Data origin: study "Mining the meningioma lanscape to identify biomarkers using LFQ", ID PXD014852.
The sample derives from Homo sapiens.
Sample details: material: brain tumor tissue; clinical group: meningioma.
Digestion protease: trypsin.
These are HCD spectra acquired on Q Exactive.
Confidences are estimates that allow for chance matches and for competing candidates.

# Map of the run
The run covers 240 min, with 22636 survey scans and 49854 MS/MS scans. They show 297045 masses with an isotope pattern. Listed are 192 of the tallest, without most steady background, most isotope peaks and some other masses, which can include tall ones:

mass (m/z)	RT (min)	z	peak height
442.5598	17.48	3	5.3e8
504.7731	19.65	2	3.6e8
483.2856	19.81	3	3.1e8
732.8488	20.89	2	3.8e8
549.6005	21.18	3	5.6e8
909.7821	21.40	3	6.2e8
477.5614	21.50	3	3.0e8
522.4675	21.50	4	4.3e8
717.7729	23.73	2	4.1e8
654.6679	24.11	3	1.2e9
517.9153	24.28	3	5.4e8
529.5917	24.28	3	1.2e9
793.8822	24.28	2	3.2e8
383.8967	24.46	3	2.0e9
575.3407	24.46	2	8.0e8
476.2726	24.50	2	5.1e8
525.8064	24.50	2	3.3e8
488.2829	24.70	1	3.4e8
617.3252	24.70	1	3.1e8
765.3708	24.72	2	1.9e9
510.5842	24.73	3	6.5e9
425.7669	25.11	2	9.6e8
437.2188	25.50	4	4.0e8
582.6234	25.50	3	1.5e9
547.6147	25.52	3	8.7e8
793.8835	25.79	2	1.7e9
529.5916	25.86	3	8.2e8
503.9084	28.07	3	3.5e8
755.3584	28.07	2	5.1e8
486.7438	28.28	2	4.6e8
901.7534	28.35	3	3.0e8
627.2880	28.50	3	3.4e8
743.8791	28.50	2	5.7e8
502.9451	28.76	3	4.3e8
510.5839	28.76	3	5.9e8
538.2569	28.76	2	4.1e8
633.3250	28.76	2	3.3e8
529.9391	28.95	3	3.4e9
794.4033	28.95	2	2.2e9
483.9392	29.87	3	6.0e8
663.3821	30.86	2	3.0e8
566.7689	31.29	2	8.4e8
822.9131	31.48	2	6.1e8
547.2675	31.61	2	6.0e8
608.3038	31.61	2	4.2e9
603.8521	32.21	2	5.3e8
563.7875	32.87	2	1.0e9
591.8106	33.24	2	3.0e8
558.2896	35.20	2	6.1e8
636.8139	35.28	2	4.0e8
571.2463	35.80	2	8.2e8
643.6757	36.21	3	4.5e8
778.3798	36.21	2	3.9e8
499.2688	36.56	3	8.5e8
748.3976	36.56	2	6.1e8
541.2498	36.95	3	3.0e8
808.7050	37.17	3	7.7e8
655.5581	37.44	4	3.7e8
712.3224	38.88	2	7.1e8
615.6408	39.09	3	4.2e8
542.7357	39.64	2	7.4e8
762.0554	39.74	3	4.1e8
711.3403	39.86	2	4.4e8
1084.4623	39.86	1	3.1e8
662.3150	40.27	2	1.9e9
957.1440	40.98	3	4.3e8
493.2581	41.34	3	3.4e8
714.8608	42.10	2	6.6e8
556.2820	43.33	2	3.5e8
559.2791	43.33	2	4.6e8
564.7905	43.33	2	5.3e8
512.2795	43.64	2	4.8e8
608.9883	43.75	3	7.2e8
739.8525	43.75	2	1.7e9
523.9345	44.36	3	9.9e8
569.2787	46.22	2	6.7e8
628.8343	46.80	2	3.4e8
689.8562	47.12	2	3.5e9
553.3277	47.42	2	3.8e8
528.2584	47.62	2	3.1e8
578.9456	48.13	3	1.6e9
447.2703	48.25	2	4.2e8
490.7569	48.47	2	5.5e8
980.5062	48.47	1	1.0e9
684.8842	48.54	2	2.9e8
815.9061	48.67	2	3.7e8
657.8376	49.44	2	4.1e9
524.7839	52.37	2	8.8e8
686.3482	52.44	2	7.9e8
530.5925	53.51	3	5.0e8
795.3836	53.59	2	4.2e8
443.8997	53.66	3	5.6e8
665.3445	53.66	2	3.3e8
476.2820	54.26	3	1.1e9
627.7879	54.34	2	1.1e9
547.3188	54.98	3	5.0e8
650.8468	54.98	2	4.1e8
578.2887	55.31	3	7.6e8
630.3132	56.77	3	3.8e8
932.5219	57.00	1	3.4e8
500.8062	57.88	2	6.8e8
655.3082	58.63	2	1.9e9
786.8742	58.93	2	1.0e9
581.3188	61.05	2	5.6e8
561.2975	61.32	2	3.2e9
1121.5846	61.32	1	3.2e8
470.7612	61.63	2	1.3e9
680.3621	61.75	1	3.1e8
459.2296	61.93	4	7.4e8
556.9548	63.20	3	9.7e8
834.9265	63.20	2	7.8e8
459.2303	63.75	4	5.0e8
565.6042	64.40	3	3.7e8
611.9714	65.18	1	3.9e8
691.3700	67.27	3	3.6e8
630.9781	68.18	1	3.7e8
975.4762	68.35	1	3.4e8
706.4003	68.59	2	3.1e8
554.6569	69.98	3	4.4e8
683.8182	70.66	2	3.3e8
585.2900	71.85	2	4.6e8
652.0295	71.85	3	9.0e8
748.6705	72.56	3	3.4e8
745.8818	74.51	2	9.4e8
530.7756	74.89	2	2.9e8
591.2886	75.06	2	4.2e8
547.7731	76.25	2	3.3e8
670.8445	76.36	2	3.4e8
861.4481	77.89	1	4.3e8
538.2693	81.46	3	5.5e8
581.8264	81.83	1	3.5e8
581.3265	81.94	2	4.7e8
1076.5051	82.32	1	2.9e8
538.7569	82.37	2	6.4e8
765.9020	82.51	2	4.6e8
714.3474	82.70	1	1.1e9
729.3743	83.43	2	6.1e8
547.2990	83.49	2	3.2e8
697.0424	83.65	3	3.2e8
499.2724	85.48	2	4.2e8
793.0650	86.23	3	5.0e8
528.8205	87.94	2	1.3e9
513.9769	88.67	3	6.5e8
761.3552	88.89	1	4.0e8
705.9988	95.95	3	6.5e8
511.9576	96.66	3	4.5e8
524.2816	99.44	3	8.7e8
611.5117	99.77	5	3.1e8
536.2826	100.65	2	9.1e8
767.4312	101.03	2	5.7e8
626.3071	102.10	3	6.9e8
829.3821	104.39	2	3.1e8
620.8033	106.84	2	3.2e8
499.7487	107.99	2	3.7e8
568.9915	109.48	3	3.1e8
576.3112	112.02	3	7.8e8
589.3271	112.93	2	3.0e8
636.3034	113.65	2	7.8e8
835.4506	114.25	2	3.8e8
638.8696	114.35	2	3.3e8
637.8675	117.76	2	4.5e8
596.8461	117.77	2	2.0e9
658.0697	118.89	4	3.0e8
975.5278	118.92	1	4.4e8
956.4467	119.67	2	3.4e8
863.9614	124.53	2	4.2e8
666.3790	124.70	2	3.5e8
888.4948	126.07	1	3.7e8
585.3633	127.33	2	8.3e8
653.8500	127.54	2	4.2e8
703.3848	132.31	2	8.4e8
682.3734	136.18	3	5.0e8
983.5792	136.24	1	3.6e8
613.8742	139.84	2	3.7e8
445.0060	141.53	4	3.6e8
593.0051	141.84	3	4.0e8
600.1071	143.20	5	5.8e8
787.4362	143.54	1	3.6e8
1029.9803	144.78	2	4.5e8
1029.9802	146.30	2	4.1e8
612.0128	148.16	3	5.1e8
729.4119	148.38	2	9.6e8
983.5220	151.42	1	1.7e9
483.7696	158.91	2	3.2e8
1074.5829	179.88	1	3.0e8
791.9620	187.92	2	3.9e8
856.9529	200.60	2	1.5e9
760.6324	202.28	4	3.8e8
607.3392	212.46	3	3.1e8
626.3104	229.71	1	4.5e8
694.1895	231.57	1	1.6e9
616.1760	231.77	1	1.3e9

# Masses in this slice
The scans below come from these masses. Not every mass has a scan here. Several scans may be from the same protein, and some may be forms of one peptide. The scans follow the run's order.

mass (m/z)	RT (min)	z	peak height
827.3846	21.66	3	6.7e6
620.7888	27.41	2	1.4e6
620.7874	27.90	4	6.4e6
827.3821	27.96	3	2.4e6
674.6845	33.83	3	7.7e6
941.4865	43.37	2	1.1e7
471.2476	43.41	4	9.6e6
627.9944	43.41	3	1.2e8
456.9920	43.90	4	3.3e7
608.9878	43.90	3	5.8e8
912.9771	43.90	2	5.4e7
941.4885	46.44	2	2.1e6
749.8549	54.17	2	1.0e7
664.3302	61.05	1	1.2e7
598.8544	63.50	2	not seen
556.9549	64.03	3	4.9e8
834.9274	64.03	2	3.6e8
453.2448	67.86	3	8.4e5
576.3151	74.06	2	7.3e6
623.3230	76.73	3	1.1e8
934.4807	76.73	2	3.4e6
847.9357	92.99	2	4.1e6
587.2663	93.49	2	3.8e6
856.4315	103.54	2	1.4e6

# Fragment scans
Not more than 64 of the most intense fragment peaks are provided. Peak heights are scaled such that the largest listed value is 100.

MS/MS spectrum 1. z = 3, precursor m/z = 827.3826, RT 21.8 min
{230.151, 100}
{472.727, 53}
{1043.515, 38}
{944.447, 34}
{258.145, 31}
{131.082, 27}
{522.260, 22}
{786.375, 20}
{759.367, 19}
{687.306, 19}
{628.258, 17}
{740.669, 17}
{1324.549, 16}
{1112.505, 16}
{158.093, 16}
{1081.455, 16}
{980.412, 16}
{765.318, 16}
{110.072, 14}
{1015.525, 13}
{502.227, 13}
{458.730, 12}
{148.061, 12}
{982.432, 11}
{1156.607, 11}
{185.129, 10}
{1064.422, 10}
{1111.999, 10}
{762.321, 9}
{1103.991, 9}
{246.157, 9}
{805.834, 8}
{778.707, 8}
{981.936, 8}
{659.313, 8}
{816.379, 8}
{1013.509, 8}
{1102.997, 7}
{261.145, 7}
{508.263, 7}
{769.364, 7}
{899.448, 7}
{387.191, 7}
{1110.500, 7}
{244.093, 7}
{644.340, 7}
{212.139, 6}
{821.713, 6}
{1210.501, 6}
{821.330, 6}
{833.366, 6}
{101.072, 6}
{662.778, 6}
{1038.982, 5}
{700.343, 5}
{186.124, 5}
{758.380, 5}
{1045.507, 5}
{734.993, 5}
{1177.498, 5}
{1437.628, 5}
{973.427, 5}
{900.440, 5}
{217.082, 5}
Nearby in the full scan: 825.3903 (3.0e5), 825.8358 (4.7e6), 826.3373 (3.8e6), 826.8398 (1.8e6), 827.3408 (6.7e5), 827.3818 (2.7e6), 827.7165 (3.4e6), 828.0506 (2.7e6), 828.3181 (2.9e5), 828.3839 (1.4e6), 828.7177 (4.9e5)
Identified fragments: 148.061 = y1 +E, 261.145 = y2 +L, 628.258 = y5 +HDD, 765.318 = y6 +H, 980.412 = y8 +SQ, 1081.455 = y9 +T, 1210.501 = y10 +E, 1324.549 = y11 +N, 662.778 = y11²⁺, 1437.628 = y12 +I, 1111.999 = y19²⁺, 258.145 = b2 +(cam)-TV, 387.191 = b3 +E, 644.340 = b5 +TR, 759.367 = b6 +D, 816.379 = b7 +G, 944.447 = b8 +Q, 472.727 = b8²⁺, 1043.515 = b9 +V, 522.260 = b9²⁺, 1156.607 = b10 +I, 700.343 = b12²⁺ +NE, 1110.500 = b19²⁺, 1064.422 = y9-NH3, 1038.982 = y18-NH3²⁺, 1102.997 = y19-H2O²⁺, 131.082 = a1, 230.151 = a2, 1015.525 = a9, 821.713 = precursor-NH3³⁺, 244.093 = internal NE, 502.227 = internal ETRD, 101.072 = immonium Q, 110.072 = immonium H, 1112.505 = y19²⁺ 13C
Assignment: (cam)-TVETRDGQVINETSQHHDDLE, 70%

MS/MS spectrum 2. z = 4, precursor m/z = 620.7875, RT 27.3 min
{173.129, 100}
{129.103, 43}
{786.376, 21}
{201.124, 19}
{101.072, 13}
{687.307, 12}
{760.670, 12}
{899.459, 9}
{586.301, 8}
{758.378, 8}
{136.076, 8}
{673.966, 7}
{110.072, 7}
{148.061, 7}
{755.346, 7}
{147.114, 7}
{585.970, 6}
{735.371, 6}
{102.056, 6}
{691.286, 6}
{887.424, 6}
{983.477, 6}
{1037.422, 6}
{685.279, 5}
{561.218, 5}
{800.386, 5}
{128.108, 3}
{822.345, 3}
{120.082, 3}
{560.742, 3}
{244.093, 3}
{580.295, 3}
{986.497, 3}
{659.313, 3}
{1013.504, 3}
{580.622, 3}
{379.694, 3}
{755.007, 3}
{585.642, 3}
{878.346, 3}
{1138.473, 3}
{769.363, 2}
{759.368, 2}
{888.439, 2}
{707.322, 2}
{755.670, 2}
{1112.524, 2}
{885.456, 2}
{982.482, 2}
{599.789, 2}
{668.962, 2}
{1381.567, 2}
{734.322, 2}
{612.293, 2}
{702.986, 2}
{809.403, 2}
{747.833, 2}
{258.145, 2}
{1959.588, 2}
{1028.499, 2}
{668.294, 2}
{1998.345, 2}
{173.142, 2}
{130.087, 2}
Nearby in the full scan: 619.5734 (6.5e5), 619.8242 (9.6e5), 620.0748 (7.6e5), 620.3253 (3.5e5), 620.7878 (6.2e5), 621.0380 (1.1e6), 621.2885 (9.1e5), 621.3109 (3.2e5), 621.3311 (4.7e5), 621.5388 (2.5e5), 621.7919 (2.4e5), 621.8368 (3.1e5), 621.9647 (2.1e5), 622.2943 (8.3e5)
Identified fragments: 148.061 = y1 +E, 685.279 = y5, 822.345 = y6 +H, 1037.422 = y8 +SQ, 1138.473 = y9 +T, 1381.567 = y11 +NE, 691.286 = y11²⁺, 747.833 = y12²⁺ +I, 760.670 = y19³⁺, 201.124 = b2 +TV, 759.368 = b7, 887.424 = b8 +Q, 986.497 = b9 +V, 560.742 = y9-H2O²⁺, 173.129 = a2, 244.093 = internal NE, 101.072 = immonium Q, 102.056 = immonium E, 110.072 = immonium H
Assignment: TVETRDGQVINETSQHH(cam)DDLE, 55%; TVETRDGQVINETSQHHDD(cam)LE, 5%; TVETRDGQVINETSQHHD(cam)DLE, 5%

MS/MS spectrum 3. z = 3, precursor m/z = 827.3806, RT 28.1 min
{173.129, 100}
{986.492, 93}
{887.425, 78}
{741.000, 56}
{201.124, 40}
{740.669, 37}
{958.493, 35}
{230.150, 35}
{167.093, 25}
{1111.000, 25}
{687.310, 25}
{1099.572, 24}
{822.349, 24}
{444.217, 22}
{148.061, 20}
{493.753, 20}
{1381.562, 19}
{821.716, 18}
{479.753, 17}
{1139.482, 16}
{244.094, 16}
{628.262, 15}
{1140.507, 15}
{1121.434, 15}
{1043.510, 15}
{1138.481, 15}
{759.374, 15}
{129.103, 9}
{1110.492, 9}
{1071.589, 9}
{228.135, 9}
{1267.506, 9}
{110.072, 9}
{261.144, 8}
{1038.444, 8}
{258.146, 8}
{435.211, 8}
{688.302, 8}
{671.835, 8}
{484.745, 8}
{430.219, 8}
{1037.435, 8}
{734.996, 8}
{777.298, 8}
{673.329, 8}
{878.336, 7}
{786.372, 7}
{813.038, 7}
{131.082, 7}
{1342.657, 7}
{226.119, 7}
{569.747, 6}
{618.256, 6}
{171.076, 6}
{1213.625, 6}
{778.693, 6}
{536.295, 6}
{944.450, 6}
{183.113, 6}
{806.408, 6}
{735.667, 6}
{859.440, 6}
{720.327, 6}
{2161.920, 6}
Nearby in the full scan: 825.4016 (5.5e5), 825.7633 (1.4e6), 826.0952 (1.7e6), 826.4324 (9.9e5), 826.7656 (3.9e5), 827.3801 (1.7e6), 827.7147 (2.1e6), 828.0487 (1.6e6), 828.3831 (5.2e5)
Identified fragments: 148.061 = y1 +E, 261.144 = y2 +L, 628.262 = y5 +HDD, 822.349 = y6 +H(cam), 1037.435 = y8 +SQ, 1138.481 = y9 +T, 569.747 = y9²⁺, 1267.506 = y10 +E, 1381.562 = y11 +N, 1140.507 = y19²⁺, 201.124 = b2 +TV, 759.374 = b7, 887.425 = b8 +Q, 444.217 = b8²⁺, 986.492 = b9 +V, 493.753 = b9²⁺, 1099.572 = b10 +I, 1213.625 = b11 +N, 1342.657 = b12 +E, 671.835 = b12²⁺, 1110.492 = b19²⁺, 1121.434 = y9-NH3, 183.113 = b2-H2O, 435.211 = b8-H2O²⁺, 484.745 = b9-H2O²⁺, 173.129 = a2, 958.493 = a9, 1071.589 = a10, 821.716 = precursor-NH3³⁺, 228.135 = internal QV, 244.094 = internal NE, 110.072 = immonium H, 1038.444 = y8 13C, 1139.482 = y9 13C
Assignment: TVETRDGQVINETSQH(cam)HDDLE, 85%

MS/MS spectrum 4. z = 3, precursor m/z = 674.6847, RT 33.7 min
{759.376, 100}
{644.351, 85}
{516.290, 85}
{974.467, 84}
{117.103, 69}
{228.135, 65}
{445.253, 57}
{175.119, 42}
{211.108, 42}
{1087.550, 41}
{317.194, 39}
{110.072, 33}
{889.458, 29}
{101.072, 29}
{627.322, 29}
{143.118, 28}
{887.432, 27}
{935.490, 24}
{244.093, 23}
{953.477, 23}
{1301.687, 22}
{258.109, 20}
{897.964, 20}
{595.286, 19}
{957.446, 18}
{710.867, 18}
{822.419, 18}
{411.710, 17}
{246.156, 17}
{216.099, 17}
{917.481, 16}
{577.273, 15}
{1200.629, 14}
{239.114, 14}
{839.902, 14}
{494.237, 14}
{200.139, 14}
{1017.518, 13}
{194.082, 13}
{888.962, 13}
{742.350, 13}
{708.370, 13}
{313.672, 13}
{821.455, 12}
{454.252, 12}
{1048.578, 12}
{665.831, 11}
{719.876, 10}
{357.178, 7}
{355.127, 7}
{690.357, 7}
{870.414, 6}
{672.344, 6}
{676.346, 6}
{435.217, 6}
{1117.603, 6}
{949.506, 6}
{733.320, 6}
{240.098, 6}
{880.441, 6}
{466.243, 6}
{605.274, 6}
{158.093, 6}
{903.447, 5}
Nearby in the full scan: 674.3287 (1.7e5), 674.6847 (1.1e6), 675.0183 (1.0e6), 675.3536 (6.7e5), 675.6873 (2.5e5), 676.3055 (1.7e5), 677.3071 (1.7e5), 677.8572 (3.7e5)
Identified fragments: 175.119 = y1 +R, 246.156 = y2 +A, 317.194 = y3 +A, 445.253 = y4 +Q, 516.290 = y5 +A, 644.351 = y6 +Q, 759.376 = y7 +D, 887.432 = y8 +Q, 974.467 = y9 +S, 1087.550 = y10 +L, 1200.629 = y11 +L, 1301.687 = y12 +T, 719.876 = y13²⁺ +H, 897.964 = y16²⁺ +EQV, 228.135 = b2 +VQ, 357.178 = b3 +E, 822.419 = b7, 411.710 = b7²⁺, 935.490 = b8 +L, 1048.578 = b9 +L, 158.093 = y1-NH3, 627.322 = y6-NH3, 742.350 = y7-NH3, 870.414 = y8-NH3, 435.217 = y8-H2O²⁺, 957.446 = y9-NH3, 710.867 = y13-H2O²⁺, 889.458 = y16-NH3²⁺, 953.477 = y17-NH3²⁺, 211.108 = b2-NH3, 917.481 = b8-H2O, 1117.603 = b10-H2O, 880.441 = b16-NH3²⁺, 200.139 = a2, 216.099 = internal SQ, 239.114 = internal HT, 240.098 = internal QE-H2O, 244.093 = internal QD, 258.109 = internal QE, 466.243 = internal QVHT, 494.237 = internal EQVH, 101.072 = immonium Q, 110.072 = immonium H
Assignment: VQEQVHTLLSQDQAQAAR, 99%

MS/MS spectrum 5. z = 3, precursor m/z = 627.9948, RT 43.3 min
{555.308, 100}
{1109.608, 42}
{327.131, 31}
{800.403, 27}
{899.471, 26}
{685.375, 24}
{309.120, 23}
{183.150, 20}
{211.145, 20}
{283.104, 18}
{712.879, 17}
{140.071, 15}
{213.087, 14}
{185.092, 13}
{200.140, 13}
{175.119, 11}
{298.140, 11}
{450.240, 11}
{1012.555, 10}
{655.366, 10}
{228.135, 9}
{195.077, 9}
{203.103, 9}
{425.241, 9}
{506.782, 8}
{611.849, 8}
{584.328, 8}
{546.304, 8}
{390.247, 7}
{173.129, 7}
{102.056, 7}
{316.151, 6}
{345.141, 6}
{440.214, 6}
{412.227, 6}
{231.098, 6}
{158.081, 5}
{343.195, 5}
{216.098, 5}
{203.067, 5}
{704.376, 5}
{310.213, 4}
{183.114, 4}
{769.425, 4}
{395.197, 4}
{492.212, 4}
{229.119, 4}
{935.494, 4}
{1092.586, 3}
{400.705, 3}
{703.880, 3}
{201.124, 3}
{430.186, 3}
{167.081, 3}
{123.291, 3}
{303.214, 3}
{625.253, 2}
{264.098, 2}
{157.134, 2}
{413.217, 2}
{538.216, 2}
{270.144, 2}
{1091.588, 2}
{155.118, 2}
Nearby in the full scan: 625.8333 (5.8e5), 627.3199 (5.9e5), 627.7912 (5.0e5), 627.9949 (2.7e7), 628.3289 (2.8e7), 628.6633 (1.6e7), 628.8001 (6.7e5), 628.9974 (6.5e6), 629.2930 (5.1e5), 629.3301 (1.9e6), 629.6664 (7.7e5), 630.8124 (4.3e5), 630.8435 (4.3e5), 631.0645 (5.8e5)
Identified fragments: 175.119 = y1 +R, 303.214 = y2 +K, 390.247 = y3 +S, 584.328 = y4 +H(cam), 685.375 = y5 +T, 343.195 = y5²⁺, 800.403 = y6 +D, 400.705 = y6²⁺, 899.471 = y7 +V, 450.240 = y7²⁺, 1012.555 = y8 +L, 506.782 = y8²⁺, 1109.608 = y9 +P, 555.308 = y9²⁺, 611.849 = y10²⁺ +L, 655.366 = y11²⁺ +S, 712.879 = y12²⁺ +D, 769.425 = y13²⁺ +L, 231.098 = b2 +ET, 345.141 = b3 +N, 1092.586 = y9-NH3, 546.304 = y9-H2O²⁺, 703.880 = y12-H2O²⁺, 213.087 = b2-H2O, 327.131 = b3-H2O, 440.214 = b4-H2O, 102.056 = a1, 203.103 = a2, 173.129 = internal SL-CO, 183.114 = internal SL-H2O, 183.150 = internal LP-CO, 200.140 = internal NL-CO, 201.124 = internal SL, 203.067 = internal DS, 211.145 = internal LP, 216.098 = internal TN, 228.135 = internal NL, 229.119 = internal LD, 298.140 = internal LDS-H2O, 310.213 = internal PLV, 316.151 = internal LDS, 425.241 = internal PLVD, 704.376 = y12-H2O²⁺ 13C
Assignment: ETNLDSLPLVDTH(cam)SKR, 90%

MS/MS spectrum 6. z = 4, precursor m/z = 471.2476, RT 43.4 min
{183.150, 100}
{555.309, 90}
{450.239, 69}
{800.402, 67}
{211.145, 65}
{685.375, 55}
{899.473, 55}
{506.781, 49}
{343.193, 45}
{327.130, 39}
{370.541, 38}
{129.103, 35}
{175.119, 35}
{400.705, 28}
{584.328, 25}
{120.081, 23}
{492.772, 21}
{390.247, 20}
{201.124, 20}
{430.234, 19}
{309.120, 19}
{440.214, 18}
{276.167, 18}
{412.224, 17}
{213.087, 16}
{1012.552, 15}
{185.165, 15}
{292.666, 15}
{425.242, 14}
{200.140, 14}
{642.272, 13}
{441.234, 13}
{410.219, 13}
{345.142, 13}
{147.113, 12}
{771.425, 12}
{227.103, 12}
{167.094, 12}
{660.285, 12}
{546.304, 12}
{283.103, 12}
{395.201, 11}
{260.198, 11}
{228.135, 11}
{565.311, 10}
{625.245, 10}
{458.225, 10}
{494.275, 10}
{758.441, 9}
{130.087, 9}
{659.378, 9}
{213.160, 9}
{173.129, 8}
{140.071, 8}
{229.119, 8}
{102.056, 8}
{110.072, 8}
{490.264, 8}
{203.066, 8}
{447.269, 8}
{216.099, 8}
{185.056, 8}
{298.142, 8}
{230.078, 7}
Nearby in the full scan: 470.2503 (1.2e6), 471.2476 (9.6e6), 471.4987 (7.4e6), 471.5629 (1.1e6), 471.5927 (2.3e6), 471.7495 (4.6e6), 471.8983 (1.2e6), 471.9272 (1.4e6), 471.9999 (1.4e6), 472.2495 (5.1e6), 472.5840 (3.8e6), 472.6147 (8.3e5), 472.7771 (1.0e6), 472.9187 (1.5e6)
The same neutral mass as scan 5, in a different charge state and at about the same time. Recurring here: scan 5's y5²⁺, y6, y6²⁺, y7, y7²⁺, y8, y8²⁺ and y9²⁺.
Identified fragments: 175.119 = y1 +R, 390.247 = y3 +SK, 584.328 = y4 +H(cam), 292.666 = y4²⁺, 685.375 = y5 +T, 343.193 = y5²⁺, 800.402 = y6 +D, 400.705 = y6²⁺, 899.473 = y7 +V, 450.239 = y7²⁺, 1012.552 = y8 +L, 506.781 = y8²⁺, 555.309 = y9²⁺ +P, 370.541 = y9³⁺, 345.142 = b3 +ETN, 458.225 = b4 +L, 660.285 = b6 +DS, 441.234 = y7-H2O²⁺, 546.304 = y9-H2O²⁺, 213.087 = b2-H2O, 327.130 = b3-H2O, 440.214 = b4-H2O, 642.272 = b6-H2O, 102.056 = a1, 430.234 = a4, 173.129 = internal SL-CO, 183.150 = internal LP-CO, 185.056 = internal DS-H2O, 185.165 = internal LV-CO, 200.140 = internal NL-CO, 201.124 = internal SL, 203.066 = internal DS, 211.145 = internal LP, 213.160 = internal LV, 216.099 = internal TN, 228.135 = internal NL, 229.119 = internal LD, 425.242 = internal PLVD, 110.072 = immonium H
Assignment: ETNLDSLPLVDTH(cam)SKR, 70%

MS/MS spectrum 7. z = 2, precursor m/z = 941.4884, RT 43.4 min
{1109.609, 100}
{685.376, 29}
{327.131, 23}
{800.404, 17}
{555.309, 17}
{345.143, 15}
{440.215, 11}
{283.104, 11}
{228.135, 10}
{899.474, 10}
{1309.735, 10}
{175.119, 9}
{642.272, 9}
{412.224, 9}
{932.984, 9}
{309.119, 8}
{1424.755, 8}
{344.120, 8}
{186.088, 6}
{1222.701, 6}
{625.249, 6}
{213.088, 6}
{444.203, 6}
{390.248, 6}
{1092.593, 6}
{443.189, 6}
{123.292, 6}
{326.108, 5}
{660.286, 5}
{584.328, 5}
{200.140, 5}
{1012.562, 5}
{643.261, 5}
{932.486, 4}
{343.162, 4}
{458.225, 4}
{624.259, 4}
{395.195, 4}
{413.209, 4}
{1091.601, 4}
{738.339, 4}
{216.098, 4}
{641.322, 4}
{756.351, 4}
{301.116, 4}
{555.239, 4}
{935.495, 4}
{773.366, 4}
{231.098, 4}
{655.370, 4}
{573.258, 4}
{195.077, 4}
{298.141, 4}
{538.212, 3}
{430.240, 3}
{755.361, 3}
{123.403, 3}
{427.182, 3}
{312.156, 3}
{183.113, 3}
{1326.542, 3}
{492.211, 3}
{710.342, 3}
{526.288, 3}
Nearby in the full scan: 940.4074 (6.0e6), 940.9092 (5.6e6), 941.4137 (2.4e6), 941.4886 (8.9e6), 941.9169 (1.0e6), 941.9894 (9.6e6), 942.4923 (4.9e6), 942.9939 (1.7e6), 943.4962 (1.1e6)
The same neutral mass as scan 5, in a different charge state and at about the same time. The peaks in common include scan 5's y4, y5, y6, y7, y8, y9, y9²⁺ and y11²⁺.
Identified fragments: 175.119 = y1 +R, 390.248 = y3 +SK, 584.328 = y4 +H(cam), 685.376 = y5 +T, 800.404 = y6 +D, 899.474 = y7 +V, 1012.562 = y8 +L, 1109.609 = y9 +P, 555.309 = y9²⁺, 1222.701 = y10 +L, 1309.735 = y11 +S, 655.370 = y11²⁺, 1424.755 = y12 +D, 231.098 = b2 +ET, 345.143 = b3 +N, 458.225 = b4 +L, 573.258 = b5 +D, 660.286 = b6 +S, 773.366 = b7 +L, 1091.601 = y9-H2O, 1092.593 = y9-NH3, 213.088 = b2-H2O, 327.131 = b3-H2O, 440.215 = b4-H2O, 555.239 = b5-H2O, 642.272 = b6-H2O, 643.261 = b6-NH3, 755.361 = b7-H2O, 756.351 = b7-NH3, 932.486 = precursor-H2O²⁺, 932.984 = precursor-NH3²⁺, 200.140 = internal NL-CO, 216.098 = internal TN, 228.135 = internal NL, 343.162 = internal NLD, 526.288 = internal PLVDT
Assignment: ETNLDSLPLVDTH(cam)SKR, 90%

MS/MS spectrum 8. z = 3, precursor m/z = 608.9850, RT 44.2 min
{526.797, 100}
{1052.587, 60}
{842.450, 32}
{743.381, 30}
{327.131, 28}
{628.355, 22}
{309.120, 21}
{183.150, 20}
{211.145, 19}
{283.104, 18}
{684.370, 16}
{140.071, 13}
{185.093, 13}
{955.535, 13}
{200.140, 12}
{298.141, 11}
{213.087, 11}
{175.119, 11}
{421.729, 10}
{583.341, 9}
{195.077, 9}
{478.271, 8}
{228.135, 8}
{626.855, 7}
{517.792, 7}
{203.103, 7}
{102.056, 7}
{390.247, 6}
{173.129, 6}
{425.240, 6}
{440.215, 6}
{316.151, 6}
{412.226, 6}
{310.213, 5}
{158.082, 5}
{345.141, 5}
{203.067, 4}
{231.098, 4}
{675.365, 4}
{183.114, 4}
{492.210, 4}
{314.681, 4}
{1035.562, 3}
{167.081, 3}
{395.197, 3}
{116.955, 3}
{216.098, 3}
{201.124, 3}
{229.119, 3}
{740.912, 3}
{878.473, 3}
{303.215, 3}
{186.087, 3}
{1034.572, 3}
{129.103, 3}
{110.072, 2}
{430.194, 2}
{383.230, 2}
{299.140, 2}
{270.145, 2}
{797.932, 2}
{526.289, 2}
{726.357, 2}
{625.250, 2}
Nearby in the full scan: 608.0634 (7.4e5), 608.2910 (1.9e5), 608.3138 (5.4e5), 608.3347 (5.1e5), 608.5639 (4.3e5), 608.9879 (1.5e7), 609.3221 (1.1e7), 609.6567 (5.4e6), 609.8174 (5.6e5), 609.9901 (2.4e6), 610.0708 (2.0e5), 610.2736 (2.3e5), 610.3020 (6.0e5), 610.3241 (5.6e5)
Compared with scan 7, this peptide measures about 57.03 Da lighter. Shared peaks include that scan's b2, b3, y1 and y3. Shifted by that mass: that scan's y5 to 628.355, y6 to 743.381, y7 to 842.450, y8 to 955.535, y9 to 1052.587.
Identified fragments: 175.119 = y1 +R, 303.215 = y2 +K, 390.247 = y3 +S, 628.355 = y5 +TH, 314.681 = y5²⁺, 743.381 = y6 +D, 842.450 = y7 +V, 421.729 = y7²⁺, 955.535 = y8 +L, 478.271 = y8²⁺, 1052.587 = y9 +P, 526.797 = y9²⁺, 583.341 = y10²⁺ +L, 626.855 = y11²⁺ +S, 684.370 = y12²⁺ +D, 740.912 = y13²⁺ +L, 797.932 = y14²⁺ +N, 231.098 = b2 +ET, 345.141 = b3 +N, 726.357 = y6-NH3, 1034.572 = y9-H2O, 1035.562 = y9-NH3, 517.792 = y9-H2O²⁺, 675.365 = y12-H2O²⁺, 213.087 = b2-H2O, 327.131 = b3-H2O, 440.215 = b4-H2O, 102.056 = a1, 203.103 = a2, 173.129 = internal SL-CO, 183.114 = internal SL-H2O, 183.150 = internal LP-CO, 200.140 = internal NL-CO, 201.124 = internal SL, 203.067 = internal DS, 211.145 = internal LP, 216.098 = internal TN, 228.135 = internal NL, 229.119 = internal LD, 298.141 = internal LDS-H2O, 310.213 = internal PLV, 316.151 = internal LDS, 425.240 = internal PLVD, 430.194 = internal NLDS, 526.289 = internal PLVDT, 110.072 = immonium H
Assignment: ETNLDSLPLVDTHSKR, 99%

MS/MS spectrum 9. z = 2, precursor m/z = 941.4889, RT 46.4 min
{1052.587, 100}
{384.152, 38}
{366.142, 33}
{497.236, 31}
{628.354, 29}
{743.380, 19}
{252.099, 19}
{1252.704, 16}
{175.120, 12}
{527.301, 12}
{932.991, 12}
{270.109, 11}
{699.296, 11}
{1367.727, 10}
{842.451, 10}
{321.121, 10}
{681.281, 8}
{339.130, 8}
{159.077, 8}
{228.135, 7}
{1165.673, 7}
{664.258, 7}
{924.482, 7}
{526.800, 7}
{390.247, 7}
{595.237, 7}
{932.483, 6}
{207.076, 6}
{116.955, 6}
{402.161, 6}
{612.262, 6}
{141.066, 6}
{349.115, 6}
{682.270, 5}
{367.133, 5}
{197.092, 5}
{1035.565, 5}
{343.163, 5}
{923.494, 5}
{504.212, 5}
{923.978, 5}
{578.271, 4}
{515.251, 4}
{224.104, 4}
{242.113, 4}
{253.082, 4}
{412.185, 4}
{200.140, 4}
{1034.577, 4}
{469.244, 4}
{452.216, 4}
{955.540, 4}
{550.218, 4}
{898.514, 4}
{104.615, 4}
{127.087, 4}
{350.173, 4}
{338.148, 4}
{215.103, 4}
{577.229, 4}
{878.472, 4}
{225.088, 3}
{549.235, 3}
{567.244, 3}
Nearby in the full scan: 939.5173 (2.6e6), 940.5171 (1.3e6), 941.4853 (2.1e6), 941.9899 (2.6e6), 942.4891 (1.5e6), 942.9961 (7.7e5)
Compared with scan 8, the neutral mass is about 57.03 Da heavier. Recurring here: scan 8's y1, y3, y5, y6, y7, y8, y9 and y9²⁺. Moved by the same mass: that scan's b3 to 402.161.
Identified fragments: 175.120 = y1 +R, 390.247 = y3 +SK, 527.301 = y4 +H, 628.354 = y5 +T, 743.380 = y6 +D, 842.451 = y7 +V, 955.540 = y8 +L, 1052.587 = y9 +P, 526.800 = y9²⁺, 1165.673 = y10 +L, 1252.704 = y11 +S, 1367.727 = y12 +D, 402.161 = b3 +(cam)-ETN, 515.251 = b4 +L, 1034.577 = y9-H2O, 1035.565 = y9-NH3, 270.109 = b2-H2O, 384.152 = b3-H2O, 497.236 = b4-H2O, 612.262 = b5-H2O, 699.296 = b6-H2O, 159.077 = a1, 932.483 = precursor-H2O²⁺, 200.140 = internal NL-CO, 215.103 = internal VD, 228.135 = internal NL, 343.163 = internal NLD, 932.991 = precursor-H2O²⁺ 13C
Assignment: (cam)-ETNLDSLPLVDTHSKR, 70%

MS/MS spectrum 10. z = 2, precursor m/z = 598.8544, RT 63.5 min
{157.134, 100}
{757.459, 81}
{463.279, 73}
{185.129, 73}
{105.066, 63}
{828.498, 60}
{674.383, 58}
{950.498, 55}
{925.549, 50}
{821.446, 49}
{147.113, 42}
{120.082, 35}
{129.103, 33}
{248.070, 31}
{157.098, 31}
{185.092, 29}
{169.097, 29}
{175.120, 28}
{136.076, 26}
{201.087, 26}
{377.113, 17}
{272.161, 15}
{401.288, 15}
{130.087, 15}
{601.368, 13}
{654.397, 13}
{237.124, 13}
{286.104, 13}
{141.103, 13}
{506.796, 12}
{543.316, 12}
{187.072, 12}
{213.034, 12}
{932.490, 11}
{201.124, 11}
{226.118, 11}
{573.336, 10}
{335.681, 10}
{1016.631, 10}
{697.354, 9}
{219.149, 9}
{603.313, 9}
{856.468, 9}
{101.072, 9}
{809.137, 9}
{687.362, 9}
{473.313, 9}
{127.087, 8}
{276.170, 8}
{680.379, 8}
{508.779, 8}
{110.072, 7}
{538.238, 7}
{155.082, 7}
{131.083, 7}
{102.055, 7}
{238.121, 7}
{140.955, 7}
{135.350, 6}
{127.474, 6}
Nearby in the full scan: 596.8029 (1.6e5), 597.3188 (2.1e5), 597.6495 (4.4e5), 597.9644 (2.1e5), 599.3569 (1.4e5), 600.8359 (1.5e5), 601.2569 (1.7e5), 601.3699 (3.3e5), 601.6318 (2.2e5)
Identified fragments: 147.113 = y1 +K, 473.313 = y4 +NLV, 601.368 = y5 +Q, 757.459 = y7 +GV, 828.498 = y8 +A, 925.549 = y9 +P, 463.279 = y9²⁺, 506.796 = y10²⁺ +S, 185.129 = b2 +AL, 272.161 = b3 +S, 129.103 = y1-H2O, 130.087 = y1-NH3, 157.134 = a2, 226.118 = internal PAG, 101.072 = immonium Q
Assignment: ALSPAGVQNLVK, 99%

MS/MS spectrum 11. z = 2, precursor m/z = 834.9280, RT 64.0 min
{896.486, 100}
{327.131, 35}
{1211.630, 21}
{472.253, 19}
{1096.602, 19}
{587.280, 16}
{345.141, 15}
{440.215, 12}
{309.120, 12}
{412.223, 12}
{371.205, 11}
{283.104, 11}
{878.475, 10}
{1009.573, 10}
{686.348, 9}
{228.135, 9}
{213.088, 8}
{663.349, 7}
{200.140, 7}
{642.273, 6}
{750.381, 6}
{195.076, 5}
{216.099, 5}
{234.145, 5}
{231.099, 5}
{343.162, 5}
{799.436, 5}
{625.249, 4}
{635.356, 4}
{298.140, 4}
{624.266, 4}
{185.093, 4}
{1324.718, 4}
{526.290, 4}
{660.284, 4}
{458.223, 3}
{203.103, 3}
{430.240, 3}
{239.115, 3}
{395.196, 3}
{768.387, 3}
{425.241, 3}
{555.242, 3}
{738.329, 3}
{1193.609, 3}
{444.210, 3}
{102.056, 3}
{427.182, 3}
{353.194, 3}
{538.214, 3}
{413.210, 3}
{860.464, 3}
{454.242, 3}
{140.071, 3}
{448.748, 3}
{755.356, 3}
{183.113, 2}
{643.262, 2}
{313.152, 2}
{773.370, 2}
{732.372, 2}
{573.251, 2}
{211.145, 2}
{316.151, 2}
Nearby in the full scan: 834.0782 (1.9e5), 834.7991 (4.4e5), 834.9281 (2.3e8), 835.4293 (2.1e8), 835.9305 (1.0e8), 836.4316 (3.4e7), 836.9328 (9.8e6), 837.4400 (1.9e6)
Compared with scan 8, this peptide measures about 156.09 Da lighter. Shared peaks include that scan's b2 and b3. Shifted by that mass: scan 8's y5 to 472.253 (y4 here), y6 to 587.280 (y5 here), y7 to 686.348 (y6 here), y8 to 799.436 (y7 here), y9 to 896.486 (y8 here).
Identified fragments: 234.145 = y2 +SK, 371.205 = y3 +H, 472.253 = y4 +T, 587.280 = y5 +D, 686.348 = y6 +V, 799.436 = y7 +L, 896.486 = y8 +P, 448.748 = y8²⁺, 1009.573 = y9 +L, 1096.602 = y10 +S, 1211.630 = y11 +D, 1324.718 = y12 +L, 231.099 = b2 +ET, 345.141 = b3 +N, 458.223 = b4 +L, 573.251 = b5 +D, 660.284 = b6 +S, 773.370 = b7 +L, 353.194 = y3-H2O, 454.242 = y4-H2O, 878.475 = y8-H2O, 1193.609 = y11-H2O, 213.088 = b2-H2O, 327.131 = b3-H2O, 440.215 = b4-H2O, 555.242 = b5-H2O, 642.273 = b6-H2O, 643.262 = b6-NH3, 755.356 = b7-H2O, 102.056 = a1, 203.103 = a2, 200.140 = internal NL-CO, 211.145 = internal LP, 216.099 = internal TN, 228.135 = internal NL, 239.115 = internal TH, 298.140 = internal LDS-H2O, 316.151 = internal LDS, 343.162 = internal NLD, 425.241 = internal PLVD, 444.210 = internal TNLD, 526.290 = internal PLVDT, 663.349 = internal PLVDTH
Assignment: ETNLDSLPLVDTHSK, 99%

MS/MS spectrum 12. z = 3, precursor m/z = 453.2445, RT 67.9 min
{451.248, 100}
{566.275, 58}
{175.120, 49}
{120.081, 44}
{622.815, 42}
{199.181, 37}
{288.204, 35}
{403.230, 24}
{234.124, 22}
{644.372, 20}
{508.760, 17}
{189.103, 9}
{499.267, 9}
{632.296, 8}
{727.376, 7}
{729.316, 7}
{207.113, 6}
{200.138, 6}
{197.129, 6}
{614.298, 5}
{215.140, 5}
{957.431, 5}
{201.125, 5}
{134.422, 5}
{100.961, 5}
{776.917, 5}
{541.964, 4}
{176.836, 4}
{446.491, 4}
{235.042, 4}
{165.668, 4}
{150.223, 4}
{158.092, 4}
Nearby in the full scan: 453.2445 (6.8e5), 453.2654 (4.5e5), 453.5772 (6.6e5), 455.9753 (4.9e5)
Identified fragments: 175.120 = y1 +R, 403.230 = y3 +LD, 632.296 = y5 +ND, 451.248 = y7²⁺ +LR, 508.760 = y8²⁺ +D, 566.275 = y9²⁺ +D, 622.815 = y10²⁺ +L, 158.092 = y1-NH3, 614.298 = y5-H2O, 199.181 = a2
Assignment: LLDDLRNDLDR, 90%

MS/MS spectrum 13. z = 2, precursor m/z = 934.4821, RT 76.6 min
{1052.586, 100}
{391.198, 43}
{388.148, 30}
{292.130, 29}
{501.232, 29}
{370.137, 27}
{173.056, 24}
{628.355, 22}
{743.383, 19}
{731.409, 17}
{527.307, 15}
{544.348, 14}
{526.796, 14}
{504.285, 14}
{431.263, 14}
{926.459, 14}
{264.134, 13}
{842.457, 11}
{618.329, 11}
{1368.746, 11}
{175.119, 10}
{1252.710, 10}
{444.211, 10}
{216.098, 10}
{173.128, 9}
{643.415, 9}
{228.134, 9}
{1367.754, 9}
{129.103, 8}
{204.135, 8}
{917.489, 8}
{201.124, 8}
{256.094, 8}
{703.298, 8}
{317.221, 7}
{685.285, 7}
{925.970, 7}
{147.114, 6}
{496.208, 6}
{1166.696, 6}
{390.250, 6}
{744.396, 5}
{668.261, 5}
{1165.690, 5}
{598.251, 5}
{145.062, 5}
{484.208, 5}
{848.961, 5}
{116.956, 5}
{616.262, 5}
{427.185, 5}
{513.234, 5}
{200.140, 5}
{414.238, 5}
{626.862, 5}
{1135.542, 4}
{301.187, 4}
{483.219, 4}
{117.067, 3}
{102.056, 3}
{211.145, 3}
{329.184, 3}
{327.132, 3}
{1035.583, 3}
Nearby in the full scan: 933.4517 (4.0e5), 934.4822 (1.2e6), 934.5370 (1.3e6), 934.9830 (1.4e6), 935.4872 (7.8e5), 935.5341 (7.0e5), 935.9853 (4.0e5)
Compared with scan 8, this peptide measures about 43.02 Da heavier. Shared peaks include that scan's y1, y3, y5, y6, y7, y9, y9²⁺ and y11²⁺. Moved by the same mass: that scan's b3 to 388.148.
Identified fragments: 175.119 = y1 +R, 390.250 = y3 +SK, 527.307 = y4 +H, 628.355 = y5 +T, 743.383 = y6 +D, 842.457 = y7 +V, 1052.586 = y9 +PL, 526.796 = y9²⁺, 1165.690 = y10 +L, 1252.710 = y11 +S, 626.862 = y11²⁺, 1367.754 = y12 +D, 173.056 = b1 +(carb)-E, 388.148 = b3 +TN, 501.232 = b4 +L, 616.262 = b5 +D, 703.298 = b6 +S, 256.094 = b2-H2O, 370.137 = b3-H2O, 483.219 = b4-H2O, 484.208 = b4-NH3, 598.251 = b5-H2O, 685.285 = b6-H2O, 145.062 = a1, 925.970 = precursor-NH3²⁺, 173.128 = internal SL-CO, 200.140 = internal NL-CO, 201.124 = internal SL, 211.145 = internal LP, 216.098 = internal TN, 228.134 = internal NL, 329.184 = internal TNL, 444.211 = internal TNLD, 102.056 = immonium E, 1166.696 = y10 13C, 1368.746 = y12 13C
Assignment: (carb)-ETNLDSLPLVDTHSKR, 90%

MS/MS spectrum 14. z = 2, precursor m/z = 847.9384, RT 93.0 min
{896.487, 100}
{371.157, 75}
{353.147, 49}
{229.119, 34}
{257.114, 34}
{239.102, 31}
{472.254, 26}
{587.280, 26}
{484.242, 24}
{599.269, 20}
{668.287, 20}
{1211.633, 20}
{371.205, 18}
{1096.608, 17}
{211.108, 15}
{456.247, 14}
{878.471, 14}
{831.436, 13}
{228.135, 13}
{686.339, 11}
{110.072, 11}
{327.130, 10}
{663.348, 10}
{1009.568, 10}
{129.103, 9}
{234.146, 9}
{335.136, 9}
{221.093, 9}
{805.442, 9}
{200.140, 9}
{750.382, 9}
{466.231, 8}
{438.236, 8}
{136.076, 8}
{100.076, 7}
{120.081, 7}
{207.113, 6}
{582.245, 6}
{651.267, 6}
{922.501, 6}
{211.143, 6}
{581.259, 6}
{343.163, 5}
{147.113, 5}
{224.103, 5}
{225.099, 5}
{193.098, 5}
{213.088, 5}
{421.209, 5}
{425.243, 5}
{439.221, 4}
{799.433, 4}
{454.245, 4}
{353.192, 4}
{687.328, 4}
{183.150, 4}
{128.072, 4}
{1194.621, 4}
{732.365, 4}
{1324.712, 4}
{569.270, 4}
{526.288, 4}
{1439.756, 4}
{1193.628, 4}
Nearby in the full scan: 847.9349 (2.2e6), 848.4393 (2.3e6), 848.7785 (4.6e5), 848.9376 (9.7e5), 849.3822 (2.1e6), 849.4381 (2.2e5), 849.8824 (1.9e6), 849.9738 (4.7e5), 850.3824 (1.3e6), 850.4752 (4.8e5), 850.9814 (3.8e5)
Relative to scan 11, the neutral mass is about 26.02 Da heavier. Recurring here: that scan's y4, y5, y7, y8, y9, y10, y11 and y12. Moved by the same mass: that scan's b2 to 257.114, b3 to 371.157, b4 to 484.242, b5 to 599.269.
Identified fragments: 147.113 = y1 +K, 234.146 = y2 +S, 371.205 = y3 +H, 472.254 = y4 +T, 587.280 = y5 +D, 799.433 = y7 +LV, 896.487 = y8 +P, 1009.568 = y9 +L, 1096.608 = y10 +S, 1211.633 = y11 +D, 1324.712 = y12 +L, 257.114 = b2 +(+26)-ET, 371.157 = b3 +N, 484.242 = b4 +L, 599.269 = b5 +D, 129.103 = y1-H2O, 353.192 = y3-H2O, 454.245 = y4-H2O, 569.270 = y5-H2O, 878.471 = y8-H2O, 1193.628 = y11-H2O, 239.102 = b2-H2O, 353.147 = b3-H2O, 466.231 = b4-H2O, 581.259 = b5-H2O, 582.245 = b5-NH3, 668.287 = b6-H2O, 128.072 = a1, 229.119 = a2, 343.163 = a3, 456.247 = a4, 183.150 = internal LP-CO, 200.140 = internal NL-CO, 211.143 = internal LP, 225.099 = internal HS, 228.135 = internal NL, 425.243 = internal PLVD, 526.288 = internal PLVDT, 663.348 = internal PLVDTH, 110.072 = immonium H
Assignment: (+26)-ETNLDSLPLVDTHSK, 90%

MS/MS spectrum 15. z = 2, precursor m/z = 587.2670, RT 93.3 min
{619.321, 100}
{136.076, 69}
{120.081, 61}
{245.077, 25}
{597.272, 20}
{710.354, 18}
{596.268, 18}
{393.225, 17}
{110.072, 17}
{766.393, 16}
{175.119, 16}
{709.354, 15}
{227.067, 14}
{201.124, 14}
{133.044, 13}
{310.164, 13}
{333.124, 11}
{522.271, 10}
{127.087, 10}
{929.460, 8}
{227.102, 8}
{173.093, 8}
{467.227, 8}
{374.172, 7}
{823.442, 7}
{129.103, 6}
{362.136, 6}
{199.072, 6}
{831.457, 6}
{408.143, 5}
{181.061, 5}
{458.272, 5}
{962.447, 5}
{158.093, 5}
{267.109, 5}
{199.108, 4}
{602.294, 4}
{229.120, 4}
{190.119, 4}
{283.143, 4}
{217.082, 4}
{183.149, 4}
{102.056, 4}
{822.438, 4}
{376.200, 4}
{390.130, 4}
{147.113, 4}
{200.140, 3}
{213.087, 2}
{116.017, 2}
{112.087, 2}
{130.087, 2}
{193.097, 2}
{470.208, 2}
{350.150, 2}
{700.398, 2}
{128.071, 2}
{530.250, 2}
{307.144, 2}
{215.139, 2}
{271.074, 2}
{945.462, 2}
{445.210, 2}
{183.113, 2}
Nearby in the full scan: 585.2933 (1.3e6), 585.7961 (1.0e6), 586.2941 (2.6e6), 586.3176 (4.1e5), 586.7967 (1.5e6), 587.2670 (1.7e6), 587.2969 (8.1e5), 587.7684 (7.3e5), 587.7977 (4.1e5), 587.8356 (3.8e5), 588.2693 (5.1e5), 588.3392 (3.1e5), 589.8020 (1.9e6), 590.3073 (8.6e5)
Identified fragments: 175.119 = y1 +R, 393.225 = y3 +FA, 522.271 = y4 +E, 619.321 = y5 +P, 310.164 = y5²⁺, 766.393 = y6 +F, 929.460 = y7 +Y, 245.077 = b2 +ED, 408.143 = b3 +Y, 158.093 = y1-NH3, 376.200 = y3-NH3, 602.294 = y5-NH3, 227.067 = b2-H2O, 390.130 = b3-H2O, 102.056 = a1, 217.082 = a2, 199.108 = internal PE-CO, 227.102 = internal PE, 374.172 = internal FPE, 445.210 = internal PEFA, 112.087 = immonium R-NH3, 120.081 = immonium F, 136.076 = immonium Y
Assignment: EDYFPEFAR, 99%

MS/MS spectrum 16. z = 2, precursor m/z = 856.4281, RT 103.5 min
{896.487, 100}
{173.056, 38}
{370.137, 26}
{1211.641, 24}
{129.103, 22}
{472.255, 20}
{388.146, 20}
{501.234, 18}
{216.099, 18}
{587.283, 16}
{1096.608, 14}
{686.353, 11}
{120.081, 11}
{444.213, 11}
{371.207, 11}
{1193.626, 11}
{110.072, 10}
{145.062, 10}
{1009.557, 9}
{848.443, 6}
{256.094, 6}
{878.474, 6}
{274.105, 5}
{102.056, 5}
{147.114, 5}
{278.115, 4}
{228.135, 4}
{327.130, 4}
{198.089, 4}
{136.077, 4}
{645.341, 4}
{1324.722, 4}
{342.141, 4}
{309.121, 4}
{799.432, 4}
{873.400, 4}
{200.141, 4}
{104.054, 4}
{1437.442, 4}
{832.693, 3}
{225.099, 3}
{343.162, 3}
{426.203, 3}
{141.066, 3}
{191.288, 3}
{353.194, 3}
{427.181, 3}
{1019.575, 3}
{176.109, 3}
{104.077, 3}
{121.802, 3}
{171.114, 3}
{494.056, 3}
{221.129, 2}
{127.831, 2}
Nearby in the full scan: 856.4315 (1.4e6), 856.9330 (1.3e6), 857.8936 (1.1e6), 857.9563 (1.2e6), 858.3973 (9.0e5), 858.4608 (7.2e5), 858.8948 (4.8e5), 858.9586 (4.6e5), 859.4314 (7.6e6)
Relative to scan 11, this peptide measures about 43.00 Da heavier. Recurring here: that scan's y4, y5, y6, y7, y8, y10, y11 and y12. Moved by the same mass: scan 11's b2 to 274.105, b3 to 388.146, b4 to 501.234.
Identified fragments: 147.114 = y1 +K, 371.207 = y3 +HS, 472.255 = y4 +T, 587.283 = y5 +D, 686.353 = y6 +V, 799.432 = y7 +L, 896.487 = y8 +P, 1096.608 = y10 +SL, 1211.641 = y11 +D, 1324.722 = y12 +L, 173.056 = b1 +(carb)-E, 274.105 = b2 +T, 388.146 = b3 +N, 501.234 = b4 +L, 129.103 = y1-H2O, 353.194 = y3-H2O, 878.474 = y8-H2O, 1193.626 = y11-H2O, 256.094 = b2-H2O, 370.137 = b3-H2O, 145.062 = a1, 198.089 = internal TN-H2O, 200.141 = internal NL-CO, 216.099 = internal TN, 225.099 = internal HS, 228.135 = internal NL, 343.162 = internal NLD, 444.213 = internal TNLD, 102.056 = immonium E, 110.072 = immonium H
Assignment: (carb)-ETNLDSLPLVDTHSK, 90%

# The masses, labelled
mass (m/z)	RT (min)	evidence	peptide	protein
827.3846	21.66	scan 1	(cam)-TVETRDGQVINETSQHHDDLE (uncertain)	VIM, if the peptide is right
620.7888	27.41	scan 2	TVETRDGQVINETSQHH(cam)DDLE (uncertain)	VIM, if the peptide is right
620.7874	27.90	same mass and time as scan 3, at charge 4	TVETRDGQVINETSQH(cam)HDDLE	VIM
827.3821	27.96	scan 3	TVETRDGQVINETSQH(cam)HDDLE	VIM
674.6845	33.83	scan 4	VQEQVHTLLSQDQAQAAR	CKAP4
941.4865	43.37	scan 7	ETNLDSLPLVDTH(cam)SKR	VIM
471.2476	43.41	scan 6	ETNLDSLPLVDTH(cam)SKR (uncertain)	VIM, if the peptide is right
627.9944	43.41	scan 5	ETNLDSLPLVDTH(cam)SKR	VIM
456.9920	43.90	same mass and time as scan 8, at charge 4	ETNLDSLPLVDTHSKR	VIM
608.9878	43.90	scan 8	ETNLDSLPLVDTHSKR	VIM
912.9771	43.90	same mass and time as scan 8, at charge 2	ETNLDSLPLVDTHSKR	VIM
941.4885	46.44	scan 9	(cam)-ETNLDSLPLVDTHSKR (uncertain)	VIM, if the peptide is right
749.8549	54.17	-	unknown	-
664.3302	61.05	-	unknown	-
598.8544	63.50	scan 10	ALSPAGVQNLVK	NNT
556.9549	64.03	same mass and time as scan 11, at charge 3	ETNLDSLPLVDTHSK	VIM
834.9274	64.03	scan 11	ETNLDSLPLVDTHSK	VIM
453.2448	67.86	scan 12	LLDDLRNDLDR	CKAP4
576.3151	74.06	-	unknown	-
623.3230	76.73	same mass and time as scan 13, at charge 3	(carb)-ETNLDSLPLVDTHSKR	VIM
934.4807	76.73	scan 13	(carb)-ETNLDSLPLVDTHSKR	VIM
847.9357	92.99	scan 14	(+26)-ETNLDSLPLVDTHSK	VIM
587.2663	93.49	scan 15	EDYFPEFAR	GNAS
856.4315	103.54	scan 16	(carb)-ETNLDSLPLVDTHSK	VIM

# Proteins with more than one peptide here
- Scans 3, 5, 7, 8, 11, 13, 14 and 16: 3 peptides of Vimentin (VIM, P08670). These scans cover residues 425-440 and 446-466 of its 466 residues. Scans 1, 2, 6 and 9 may belong here too.
- Scans 4 and 12: 2 peptides of Cytoskeleton-associated protein 4 (CKAP4, Q07065). These scans cover residues 506-523 and 580-590 of its 602 residues.